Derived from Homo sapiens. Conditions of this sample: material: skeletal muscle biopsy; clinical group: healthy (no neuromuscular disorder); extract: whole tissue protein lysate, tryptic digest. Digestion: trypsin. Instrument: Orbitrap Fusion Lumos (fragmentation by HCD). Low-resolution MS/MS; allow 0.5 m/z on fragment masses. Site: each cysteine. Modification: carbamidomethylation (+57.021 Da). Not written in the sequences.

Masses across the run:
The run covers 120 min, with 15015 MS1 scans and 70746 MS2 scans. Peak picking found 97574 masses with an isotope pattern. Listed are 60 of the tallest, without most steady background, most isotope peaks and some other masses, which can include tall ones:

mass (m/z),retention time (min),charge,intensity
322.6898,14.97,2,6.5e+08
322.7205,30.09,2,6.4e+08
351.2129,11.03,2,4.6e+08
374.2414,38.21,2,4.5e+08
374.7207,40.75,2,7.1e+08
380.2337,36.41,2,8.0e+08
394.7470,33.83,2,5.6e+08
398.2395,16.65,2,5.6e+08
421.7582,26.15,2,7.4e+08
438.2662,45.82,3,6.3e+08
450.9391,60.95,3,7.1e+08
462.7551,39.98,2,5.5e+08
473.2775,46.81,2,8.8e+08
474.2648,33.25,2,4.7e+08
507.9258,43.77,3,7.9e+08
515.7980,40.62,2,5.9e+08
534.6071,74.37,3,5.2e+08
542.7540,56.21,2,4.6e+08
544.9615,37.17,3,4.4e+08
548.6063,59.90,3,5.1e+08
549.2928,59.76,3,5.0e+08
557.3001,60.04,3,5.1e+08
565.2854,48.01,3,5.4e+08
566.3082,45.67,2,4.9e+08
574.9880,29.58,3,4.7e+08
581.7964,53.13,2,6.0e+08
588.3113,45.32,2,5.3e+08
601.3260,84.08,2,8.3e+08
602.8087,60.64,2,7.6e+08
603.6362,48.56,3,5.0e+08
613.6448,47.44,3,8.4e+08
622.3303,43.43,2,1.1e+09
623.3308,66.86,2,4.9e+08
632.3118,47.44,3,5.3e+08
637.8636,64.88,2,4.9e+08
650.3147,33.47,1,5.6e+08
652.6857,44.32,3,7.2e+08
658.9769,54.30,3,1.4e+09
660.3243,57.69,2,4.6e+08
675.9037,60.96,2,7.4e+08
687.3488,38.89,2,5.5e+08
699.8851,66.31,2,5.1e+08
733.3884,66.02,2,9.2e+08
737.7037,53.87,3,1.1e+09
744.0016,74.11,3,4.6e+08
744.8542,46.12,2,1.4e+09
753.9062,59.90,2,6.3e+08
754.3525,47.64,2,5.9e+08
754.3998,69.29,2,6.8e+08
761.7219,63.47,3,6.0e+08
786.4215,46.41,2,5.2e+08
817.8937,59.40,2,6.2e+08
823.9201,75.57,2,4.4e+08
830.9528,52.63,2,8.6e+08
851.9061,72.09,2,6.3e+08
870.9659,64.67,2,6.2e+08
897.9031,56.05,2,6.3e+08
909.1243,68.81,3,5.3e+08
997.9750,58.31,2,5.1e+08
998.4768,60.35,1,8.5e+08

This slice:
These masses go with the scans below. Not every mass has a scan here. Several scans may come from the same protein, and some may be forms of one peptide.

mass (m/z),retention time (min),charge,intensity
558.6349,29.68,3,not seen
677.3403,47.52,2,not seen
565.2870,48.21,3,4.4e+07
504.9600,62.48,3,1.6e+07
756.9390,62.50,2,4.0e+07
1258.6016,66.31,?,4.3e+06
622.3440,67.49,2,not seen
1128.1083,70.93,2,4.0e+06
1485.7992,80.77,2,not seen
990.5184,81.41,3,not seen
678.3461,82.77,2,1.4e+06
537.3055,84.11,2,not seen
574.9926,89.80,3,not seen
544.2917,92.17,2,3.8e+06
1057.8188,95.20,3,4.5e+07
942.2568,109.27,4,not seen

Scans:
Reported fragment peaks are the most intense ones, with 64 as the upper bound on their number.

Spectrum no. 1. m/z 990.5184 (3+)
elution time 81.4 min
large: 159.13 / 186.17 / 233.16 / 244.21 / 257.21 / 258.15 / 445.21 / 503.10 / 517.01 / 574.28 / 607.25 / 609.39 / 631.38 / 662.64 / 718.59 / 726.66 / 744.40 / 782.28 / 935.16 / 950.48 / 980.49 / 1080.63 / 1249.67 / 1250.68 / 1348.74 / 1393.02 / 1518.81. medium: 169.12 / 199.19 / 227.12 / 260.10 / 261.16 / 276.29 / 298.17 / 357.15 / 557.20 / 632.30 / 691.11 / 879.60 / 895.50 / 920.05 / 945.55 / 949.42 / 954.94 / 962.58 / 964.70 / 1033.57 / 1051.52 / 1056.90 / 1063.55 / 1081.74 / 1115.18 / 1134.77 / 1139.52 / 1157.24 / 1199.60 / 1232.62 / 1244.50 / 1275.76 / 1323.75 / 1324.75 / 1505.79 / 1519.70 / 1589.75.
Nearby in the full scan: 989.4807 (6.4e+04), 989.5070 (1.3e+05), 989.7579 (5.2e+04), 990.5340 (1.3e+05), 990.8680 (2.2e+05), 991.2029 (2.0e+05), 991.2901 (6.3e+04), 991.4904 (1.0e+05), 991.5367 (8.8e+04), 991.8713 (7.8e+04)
Fragment annotation: 574.28 (y4) | 631.38 (y5) | 744.40 (y6) | 1134.77 (y9) | 1249.67 (y10) | 1348.74 (y11) | 1518.81 (y13) | 1589.75 (y14) | 945.55 (y16++) | 1244.50 (y21++) | 1393.02 (y24++) | 186.17 (b2) | 1080.63 (b10) | 609.39 (b11++) | 691.11 (b12++) | 726.66 (b13++) | 1056.90 (b19++) | 257.21 (y2-H2O) | 1199.60 (b11-H2O) | 159.13 (immonium W) | 632.30 (y5 isotope) | 1081.74 (b10 isotope) | 1250.68 (y10 isotope) | 1519.70 (y13 isotope)
Match: GKPEAHFSLIHYAGIVDYNIIGWLQK
Estimated confidence: high
From: Myosin-7 (MYH7, P12883)

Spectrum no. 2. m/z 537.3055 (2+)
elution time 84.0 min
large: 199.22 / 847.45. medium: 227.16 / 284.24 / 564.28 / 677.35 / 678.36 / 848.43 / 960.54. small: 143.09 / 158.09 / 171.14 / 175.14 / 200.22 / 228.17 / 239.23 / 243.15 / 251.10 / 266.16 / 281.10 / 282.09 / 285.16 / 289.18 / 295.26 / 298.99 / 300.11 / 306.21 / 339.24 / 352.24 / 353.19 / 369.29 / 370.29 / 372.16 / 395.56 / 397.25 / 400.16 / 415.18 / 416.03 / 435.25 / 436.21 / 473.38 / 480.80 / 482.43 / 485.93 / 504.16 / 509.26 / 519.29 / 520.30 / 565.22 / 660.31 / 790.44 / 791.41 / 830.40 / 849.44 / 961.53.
Fragment annotation: 175.14 (y1) | 306.21 (y2) | 435.25 (y3) | 564.28 (y4) | 677.35 (y5) | 790.44 (y6) | 847.45 (y7) | 960.54 (y8) | 227.16 (b2) | 284.24 (b3) | 397.25 (b4) | 199.22 (a2) | 369.29 (a4) | 436.21 (y3 isotope) | 565.22 (y4 isotope) | 678.36 (y5 isotope) | 791.41 (y6 isotope) | 848.43 (y7 isotope) | 961.53 (y8 isotope)
Match: LLGLLEEMR
Estimated confidence: very high
From: Myosin-7 (MYH7, P12883) (or a close relative)

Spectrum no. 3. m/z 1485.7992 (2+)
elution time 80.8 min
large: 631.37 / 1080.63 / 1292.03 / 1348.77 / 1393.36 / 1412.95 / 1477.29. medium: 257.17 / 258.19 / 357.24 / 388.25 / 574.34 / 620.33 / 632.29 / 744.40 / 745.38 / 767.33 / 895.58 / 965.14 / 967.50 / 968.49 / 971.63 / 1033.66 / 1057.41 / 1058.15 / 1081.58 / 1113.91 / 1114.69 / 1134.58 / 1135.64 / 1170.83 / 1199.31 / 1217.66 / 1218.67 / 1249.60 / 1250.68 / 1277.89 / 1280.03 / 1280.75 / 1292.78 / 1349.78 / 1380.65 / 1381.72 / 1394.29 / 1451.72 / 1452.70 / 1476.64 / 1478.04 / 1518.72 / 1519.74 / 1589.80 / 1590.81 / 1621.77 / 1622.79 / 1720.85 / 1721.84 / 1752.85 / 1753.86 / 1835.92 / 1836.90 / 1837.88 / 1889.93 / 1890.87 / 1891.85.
Fragment annotation: 388.25 (y3) | 574.34 (y4) | 631.37 (y5) | 744.40 (y6) | 971.63 (y8) | 1134.58 (y9) | 1249.60 (y10) | 1348.77 (y11) | 1518.72 (y13) | 1589.80 (y14) | 1752.85 (y15) | 1889.93 (y16) | 1280.03 (y22++) | 620.33 (b6) | 767.33 (b7) | 967.50 (b9) | 1080.63 (b10) | 1217.66 (b11) | 1380.65 (b12) | 1451.72 (b13) | 1621.77 (b15) | 1720.85 (b16) | 1835.92 (b17) | 257.17 (y2-H2O) | 258.19 (y2-NH3) | 632.29 (y5 isotope) | 745.38 (y6 isotope) | 968.49 (b9 isotope) | 1081.58 (b10 isotope) | 1135.64 (y9 isotope) | 1250.68 (y10 isotope) | 1349.78 (y11 isotope) | 1622.79 (b15 isotope) | 1721.84 (b16 isotope)
Match: GKPEAHFSLIHYAGIVDYNIIGWLQK selected as M+1
Estimated confidence: low
Close rivals: GKPEAHFSLIHYAGIVDYN[Deamidated]IIGWLQK (very low)
From: Myosin-7 (MYH7, P12883)

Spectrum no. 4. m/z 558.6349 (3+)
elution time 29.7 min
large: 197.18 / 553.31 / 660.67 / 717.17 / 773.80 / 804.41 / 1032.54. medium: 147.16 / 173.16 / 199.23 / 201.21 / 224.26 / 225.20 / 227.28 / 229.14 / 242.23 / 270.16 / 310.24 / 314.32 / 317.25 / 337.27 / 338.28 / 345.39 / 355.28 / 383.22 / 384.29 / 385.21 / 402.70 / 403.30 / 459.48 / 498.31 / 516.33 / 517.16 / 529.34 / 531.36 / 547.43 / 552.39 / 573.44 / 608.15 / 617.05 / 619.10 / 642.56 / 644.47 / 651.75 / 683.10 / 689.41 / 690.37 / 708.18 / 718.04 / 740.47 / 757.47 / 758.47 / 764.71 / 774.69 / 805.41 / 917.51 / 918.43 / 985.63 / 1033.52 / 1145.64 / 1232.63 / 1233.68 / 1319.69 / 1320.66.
Fragment annotation: 147.16 (y1) | 310.24 (y2) | 552.39 (y4) | 689.41 (y5) | 345.39 (y5++) | 804.41 (y6) | 402.70 (y6++) | 917.51 (y7) | 459.48 (y7++) | 1032.54 (y8) | 517.16 (y8++) | 1145.64 (y9) | 573.44 (y9++) | 1232.63 (y10) | 617.05 (y10++) | 1319.69 (y11) | 660.67 (y11++) | 717.17 (y12++) | 773.80 (y13++) | 242.23 (b2) | 355.28 (b3) | 529.34 (b5) | 642.56 (b6) | 757.47 (b7) | 985.63 (b9) | 619.10 (b11++) | 683.10 (b12++) | 224.26 (b2-H2O) | 225.20 (b2-NH3) | 337.27 (b3-H2O) | 740.47 (b7-NH3) | 764.71 (b13++ or y13-H2O++) | 690.37 (y5 isotope) | 758.47 (b7 isotope) | 805.41 (y6 isotope) | 918.43 (y7 isotope) | 1033.52 (y8 isotope) | 1233.68 (y10 isotope) | 1320.66 (y11 isotope)
Match: KLLSSLDIDHNQYK
Estimated confidence: very high
From: Myosin-7 (MYH7, P12883) (or a close relative)

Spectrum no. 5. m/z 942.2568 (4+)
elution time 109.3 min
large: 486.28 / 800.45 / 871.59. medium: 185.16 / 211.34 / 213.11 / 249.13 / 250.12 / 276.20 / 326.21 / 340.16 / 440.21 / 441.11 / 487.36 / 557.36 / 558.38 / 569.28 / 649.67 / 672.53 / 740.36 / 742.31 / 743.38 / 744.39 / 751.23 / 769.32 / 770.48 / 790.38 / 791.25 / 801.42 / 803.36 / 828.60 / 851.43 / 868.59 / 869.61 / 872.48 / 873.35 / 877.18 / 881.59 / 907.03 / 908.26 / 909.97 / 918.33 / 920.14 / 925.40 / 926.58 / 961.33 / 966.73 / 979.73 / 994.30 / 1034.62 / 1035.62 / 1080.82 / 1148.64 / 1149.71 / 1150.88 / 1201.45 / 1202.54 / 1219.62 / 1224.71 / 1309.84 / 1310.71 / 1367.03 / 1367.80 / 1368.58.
Fragment annotation: 276.20 (y2) | 486.28 (y4) | 557.36 (y5) | 672.53 (y6) | 743.38 (y7) | 800.45 (y8) | 871.59 (y9) | 1034.62 (y10) | 1148.64 (y11) | 1219.62 (y12) | 740.36 (y14++) | 213.11 (b2) | 326.21 (b3) | 440.21 (b4) | 569.28 (b5) | 769.32 (b7) | 868.59 (b8) | 925.40 (b9) | 1309.84 (b24++) | 1367.03 (b25++) | 851.43 (b8-NH3) | 185.16 (a2) | 487.36 (y4 isotope) | 744.39 (y7 isotope) | 770.48 (b7 isotope) | 801.42 (y8 isotope) | 872.48 (y9 isotope)
Match: DPLNETVVGLYQKSSLKLLSTLFANYAGADAPIEK
Estimated confidence: very high
From: Myosin-7 (MYH7, P12883)

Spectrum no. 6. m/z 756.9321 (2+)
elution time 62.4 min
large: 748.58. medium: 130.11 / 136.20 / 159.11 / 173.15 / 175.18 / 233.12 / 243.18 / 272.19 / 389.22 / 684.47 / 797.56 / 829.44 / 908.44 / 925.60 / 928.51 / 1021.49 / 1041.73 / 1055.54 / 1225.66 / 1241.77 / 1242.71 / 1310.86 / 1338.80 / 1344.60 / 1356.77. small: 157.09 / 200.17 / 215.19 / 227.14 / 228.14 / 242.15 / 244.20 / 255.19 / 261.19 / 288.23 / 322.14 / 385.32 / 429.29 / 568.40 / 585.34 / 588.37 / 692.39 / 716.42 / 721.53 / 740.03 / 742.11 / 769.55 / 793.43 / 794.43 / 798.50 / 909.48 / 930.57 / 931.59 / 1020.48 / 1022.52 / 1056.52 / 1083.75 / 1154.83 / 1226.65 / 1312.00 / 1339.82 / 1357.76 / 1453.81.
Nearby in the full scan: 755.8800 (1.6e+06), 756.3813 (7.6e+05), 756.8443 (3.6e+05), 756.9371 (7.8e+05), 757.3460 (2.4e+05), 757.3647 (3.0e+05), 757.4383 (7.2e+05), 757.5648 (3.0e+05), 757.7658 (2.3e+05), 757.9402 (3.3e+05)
Fragment annotation: 175.18 (y1) | 288.23 (y2) | 588.37 (y4) | 716.42 (y5) | 829.44 (y6) | 928.51 (y7) | 1041.73 (y8) | 1154.83 (y9) | 1241.77 (y10) | 1356.77 (y11) | 272.19 (b2) | 585.34 (b5) | 684.47 (b6) | 797.56 (b7) | 925.60 (b8) | 1225.66 (b10) | 1338.80 (b11) | 157.09 (y1-H2O) | 385.32 (y3-NH3) | 255.19 (b2-NH3) | 568.40 (b5-NH3) | 769.55 (a7) | 1083.75 (a9) | 159.11 (immonium W) | 798.50 (b7 isotope) | 1226.65 (b10 isotope) | 1242.71 (y10 isotope) | 1357.76 (y11 isotope)
Match: RDSLLVIQWNIR
Estimated confidence: high
From: Myosin-7 (MYH7, P12883)

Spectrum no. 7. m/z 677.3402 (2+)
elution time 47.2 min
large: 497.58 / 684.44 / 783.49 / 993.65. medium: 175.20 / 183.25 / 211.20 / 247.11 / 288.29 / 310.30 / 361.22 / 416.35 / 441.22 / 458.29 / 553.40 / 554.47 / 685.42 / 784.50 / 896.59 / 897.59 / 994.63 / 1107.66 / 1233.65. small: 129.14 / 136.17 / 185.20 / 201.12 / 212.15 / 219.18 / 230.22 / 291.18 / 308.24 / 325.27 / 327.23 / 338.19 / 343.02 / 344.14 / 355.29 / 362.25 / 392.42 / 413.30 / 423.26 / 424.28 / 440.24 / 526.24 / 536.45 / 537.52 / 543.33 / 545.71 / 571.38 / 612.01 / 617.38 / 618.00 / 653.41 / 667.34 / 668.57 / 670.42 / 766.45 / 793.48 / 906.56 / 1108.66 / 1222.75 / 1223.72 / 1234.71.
Fragment annotation: 175.20 (y1) | 288.29 (y2) | 416.35 (y3) | 553.40 (y4) | 684.44 (y5) | 783.49 (y6) | 392.42 (y6++) | 896.59 (y7) | 993.65 (y8) | 497.58 (y8++) | 1107.66 (y9) | 1222.75 (y10) | 612.01 (y10++) | 247.11 (b2) | 361.22 (b3) | 458.29 (b4) | 571.38 (b5) | 670.42 (b6) | 536.45 (y4-NH3) | 667.34 (y5-NH3) | 766.45 (y6-NH3) | 440.24 (b4-H2O) | 441.22 (b4-NH3) | 653.41 (b6-NH3) | 219.18 (a2) | 543.33 (a5) | 668.57 (parent-H2O++) | 362.25 (b3 isotope) | 685.42 (y5 isotope) | 784.50 (y6 isotope) | 897.59 (y7 isotope) | 994.63 (y8 isotope) | 1108.66 (y9 isotope) | 1223.72 (y10 isotope)
Match: MDNPLVMHQLR
Estimated confidence: very high
From: Myosin-7 (MYH7, P12883) (or a close relative)

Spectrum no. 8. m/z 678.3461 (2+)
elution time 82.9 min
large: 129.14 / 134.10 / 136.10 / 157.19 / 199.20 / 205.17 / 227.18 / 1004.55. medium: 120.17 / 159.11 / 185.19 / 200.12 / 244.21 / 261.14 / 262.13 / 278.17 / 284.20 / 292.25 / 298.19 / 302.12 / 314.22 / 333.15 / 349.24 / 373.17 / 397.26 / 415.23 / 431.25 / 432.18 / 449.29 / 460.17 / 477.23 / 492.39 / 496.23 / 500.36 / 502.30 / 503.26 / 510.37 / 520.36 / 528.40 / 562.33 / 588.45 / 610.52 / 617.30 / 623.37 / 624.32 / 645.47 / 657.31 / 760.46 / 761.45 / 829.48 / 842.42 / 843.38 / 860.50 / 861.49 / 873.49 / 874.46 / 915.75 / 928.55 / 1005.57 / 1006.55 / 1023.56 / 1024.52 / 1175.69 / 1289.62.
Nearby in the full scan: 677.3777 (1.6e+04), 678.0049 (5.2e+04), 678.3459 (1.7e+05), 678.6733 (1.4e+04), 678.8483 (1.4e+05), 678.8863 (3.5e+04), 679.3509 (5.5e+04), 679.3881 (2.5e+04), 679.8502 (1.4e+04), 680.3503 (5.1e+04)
Fragment annotation: 134.10 (y1) | 205.17 (y2) | 262.13 (y3) | 333.15 (y4) | 496.23 (y5) | 227.18 (b2) | 314.22 (b3) | 415.23 (b4) | 528.40 (b5) | 860.50 (b8) | 1023.56 (b9) | 244.21 (y3-H2O) | 397.26 (b4-H2O) | 510.37 (b5-H2O) | 842.42 (b8-H2O) | 843.38 (b8-NH3) | 199.20 (a2) | 500.36 (a5) | 120.17 (immonium F) | 136.10 (immonium Y) | 861.49 (b8 isotope)
Match: LLSTLFANYAGAD
Estimated confidence: very high
From: Myosin-7 (MYH7, P12883)

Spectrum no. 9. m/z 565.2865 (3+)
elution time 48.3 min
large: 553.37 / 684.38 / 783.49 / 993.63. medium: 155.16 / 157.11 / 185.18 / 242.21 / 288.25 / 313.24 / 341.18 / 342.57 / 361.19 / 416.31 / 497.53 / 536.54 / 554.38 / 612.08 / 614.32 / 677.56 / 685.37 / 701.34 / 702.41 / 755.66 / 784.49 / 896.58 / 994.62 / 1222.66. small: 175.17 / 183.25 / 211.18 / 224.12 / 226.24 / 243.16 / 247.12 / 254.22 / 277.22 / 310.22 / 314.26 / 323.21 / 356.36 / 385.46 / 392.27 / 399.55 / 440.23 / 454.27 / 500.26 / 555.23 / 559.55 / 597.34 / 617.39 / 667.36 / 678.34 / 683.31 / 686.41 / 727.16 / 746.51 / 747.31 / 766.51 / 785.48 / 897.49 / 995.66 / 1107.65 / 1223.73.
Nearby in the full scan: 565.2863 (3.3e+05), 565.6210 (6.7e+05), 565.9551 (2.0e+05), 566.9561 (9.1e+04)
Relative to scan 7, the neutral mass is about 340.17 Da heavier. Shared peaks include scan 7's y6, y6++, y7, y8, y8++, y9, y10 and y10++. Moved by the same mass: scan 7's b3 to 701.34 (b7 here).
Fragment annotation: 175.17 (y1) | 288.25 (y2) | 416.31 (y3) | 553.37 (y4) | 277.22 (y4++) | 684.38 (y5) | 783.49 (y6) | 392.27 (y6++) | 896.58 (y7) | 993.63 (y8) | 497.53 (y8++) | 1107.65 (y9) | 1222.66 (y10) | 612.08 (y10++) | 677.56 (y11++) | 727.16 (y12++) | 755.66 (y13++) | 536.54 (y14+++) | 185.18 (b2) | 242.21 (b3) | 341.18 (b4) | 701.34 (b7) | 667.36 (y5-NH3) | 766.51 (y6-NH3) | 746.51 (y13-H2O++) | 224.12 (b3-H2O) | 323.21 (b4-H2O) | 454.27 (b5-H2O) | 683.31 (b7-H2O) | 313.24 (a4) | 157.11 (a2 or y1-H2O) | 559.55 (parent-H2O+++) | 685.37 (y5 isotope) | 702.41 (b7 isotope) | 784.49 (y6 isotope) | 897.49 (y7 isotope) | 994.62 (y8 isotope) | 1223.73 (y10 isotope)
Match: SPGVMDNPLVMHQLR
Estimated confidence: very high
From: Myosin-7 (MYH7, P12883)

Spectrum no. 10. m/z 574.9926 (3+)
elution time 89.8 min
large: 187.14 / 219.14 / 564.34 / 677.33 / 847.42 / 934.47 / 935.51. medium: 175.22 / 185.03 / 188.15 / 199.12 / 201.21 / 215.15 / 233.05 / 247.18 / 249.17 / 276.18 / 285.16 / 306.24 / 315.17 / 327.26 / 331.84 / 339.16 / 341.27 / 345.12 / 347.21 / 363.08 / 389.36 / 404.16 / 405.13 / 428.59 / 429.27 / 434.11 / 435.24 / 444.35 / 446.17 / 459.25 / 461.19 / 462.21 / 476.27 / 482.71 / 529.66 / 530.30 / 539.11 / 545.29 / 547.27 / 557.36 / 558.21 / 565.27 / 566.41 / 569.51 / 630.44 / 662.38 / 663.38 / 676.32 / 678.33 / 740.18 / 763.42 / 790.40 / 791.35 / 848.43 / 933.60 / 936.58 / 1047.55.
Against scan 2, the neutral mass is about 649.36 Da heavier. Shared peaks include scan 2's y1, y2, y3, y4, y5, y6 and y7. Moved by the same mass: scan 2's b3 to 933.60 (b9 here).
Fragment annotation: 175.22 (y1) | 306.24 (y2) | 435.24 (y3) | 564.34 (y4) | 677.33 (y5) | 339.16 (y5++) | 790.40 (y6) | 847.42 (y7) | 247.18 (b2) | 763.42 (b7) | 933.60 (b9) | 547.27 (y4-NH3) | 219.14 (a2) | 565.27 (y4 isotope) | 678.33 (y5 isotope)
Match: VFFKAGLLGLLEEMR
Estimated confidence: very high
From: Myosin-7 (MYH7, P12883) (or a close relative)

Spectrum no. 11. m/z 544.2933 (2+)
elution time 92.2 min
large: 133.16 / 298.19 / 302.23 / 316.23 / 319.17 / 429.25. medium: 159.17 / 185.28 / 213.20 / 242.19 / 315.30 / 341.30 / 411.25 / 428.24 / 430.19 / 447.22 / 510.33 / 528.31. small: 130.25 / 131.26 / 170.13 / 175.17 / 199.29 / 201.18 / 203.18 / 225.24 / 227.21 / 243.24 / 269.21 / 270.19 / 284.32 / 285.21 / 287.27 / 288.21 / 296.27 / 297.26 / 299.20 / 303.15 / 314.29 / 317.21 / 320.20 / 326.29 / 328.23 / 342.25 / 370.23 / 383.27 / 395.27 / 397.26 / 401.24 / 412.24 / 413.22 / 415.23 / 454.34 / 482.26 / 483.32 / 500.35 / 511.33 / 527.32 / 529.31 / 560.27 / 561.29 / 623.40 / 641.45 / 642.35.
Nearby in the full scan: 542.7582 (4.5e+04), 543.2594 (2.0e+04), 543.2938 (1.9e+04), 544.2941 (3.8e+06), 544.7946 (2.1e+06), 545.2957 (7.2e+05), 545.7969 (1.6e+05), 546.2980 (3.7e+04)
Fragment annotation: 133.16 (y1) | 319.17 (y2) | 447.22 (y3) | 560.27 (y4) | 203.18 (b2) | 316.23 (b3) | 528.31 (b5) | 641.45 (b6) | 298.19 (b3-H2O) | 411.25 (b4-H2O) | 510.33 (b5-H2O) | 623.40 (b6-H2O) | 175.17 (a2) | 401.24 (a4) | 500.35 (a5) | 429.25 (b4 or y3-H2O) | 159.17 (immonium W) | 511.33 (b5-H2O isotope) | 529.31 (b5 isotope) | 561.29 (y4 isotope)
Match: DSLLVIQWN
Estimated confidence: very high
From: Myosin-7 (MYH7, P12883)

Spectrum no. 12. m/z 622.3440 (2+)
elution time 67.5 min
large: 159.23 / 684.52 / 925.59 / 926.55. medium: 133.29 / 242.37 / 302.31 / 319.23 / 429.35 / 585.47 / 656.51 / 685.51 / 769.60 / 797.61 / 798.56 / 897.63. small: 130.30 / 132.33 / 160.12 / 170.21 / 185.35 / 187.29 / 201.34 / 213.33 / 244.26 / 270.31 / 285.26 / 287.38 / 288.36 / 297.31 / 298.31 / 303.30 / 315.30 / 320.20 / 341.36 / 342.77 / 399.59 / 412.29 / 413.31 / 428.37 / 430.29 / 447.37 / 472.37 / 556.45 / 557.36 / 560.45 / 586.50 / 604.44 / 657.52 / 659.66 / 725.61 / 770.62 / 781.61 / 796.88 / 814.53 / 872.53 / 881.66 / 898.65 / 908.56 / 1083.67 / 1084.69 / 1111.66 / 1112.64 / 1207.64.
Compared with scan 11, the neutral mass is about 156.10 Da heavier. The peaks in common include that scan's y1, y2, y3 and y4. Shifted by that mass: that scan's b3 to 472.37 (b4 here), b5 to 684.52 (b6 here), b6 to 797.61 (b7 here).
Fragment annotation: 133.29 (y1) | 319.23 (y2) | 447.37 (y3) | 560.45 (y4) | 472.37 (b4) | 585.47 (b5) | 684.52 (b6) | 797.61 (b7) | 925.59 (b8) | 1111.66 (b9) | 429.35 (y3-H2O) | 341.36 (b3-H2O) | 908.56 (b8-NH3) | 244.26 (a2) | 656.51 (a6) | 769.60 (a7) | 897.63 (a8) | 159.23 (immonium W) | 586.50 (b5 isotope) | 685.51 (b6 isotope) | 798.56 (b7 isotope) | 926.55 (b8 isotope) | 1112.64 (b9 isotope)
Match: RDSLLVIQWN
Estimated confidence: very high
From: Myosin-7 (MYH7, P12883)

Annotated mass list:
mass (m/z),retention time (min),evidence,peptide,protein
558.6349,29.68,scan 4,KLLSSLDIDHNQYK,MYH7 (or a close relative)
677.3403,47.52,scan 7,MDNPLVMHQLR,MYH7 (or a close relative)
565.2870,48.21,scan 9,SPGVMDNPLVMHQLR,MYH7
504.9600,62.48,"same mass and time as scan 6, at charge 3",RDSLLVIQWNIR,MYH7
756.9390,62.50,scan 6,RDSLLVIQWNIR,MYH7
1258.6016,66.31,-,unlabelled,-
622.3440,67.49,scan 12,RDSLLVIQWN,MYH7
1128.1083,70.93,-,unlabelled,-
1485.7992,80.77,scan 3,GKPEAHFSLIHYAGIVDYNIIGWLQK selected as M+1 (uncertain),MYH7
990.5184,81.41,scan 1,GKPEAHFSLIHYAGIVDYNIIGWLQK,MYH7
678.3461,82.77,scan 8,LLSTLFANYAGAD,MYH7
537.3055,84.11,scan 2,LLGLLEEMR,MYH7 (or a close relative)
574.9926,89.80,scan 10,VFFKAGLLGLLEEMR,MYH7 (or a close relative)
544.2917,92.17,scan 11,DSLLVIQWN,MYH7
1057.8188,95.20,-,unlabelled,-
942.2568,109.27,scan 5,DPLNETVVGLYQKSSLKLLSTLFANYAGADAPIEK,MYH7

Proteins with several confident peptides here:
- Scans 1, 2, 3, 4, 5, 6, 7, 8, 9, 10, 11 and 12: 11 peptides of Myosin-7 (MYH7, P12883). These scans cover residues 571-596, 599-633, 680-694, 744-757, 763-777 and 808-819 of its 1935 residues. 4 of the peptides could also come from a close relative.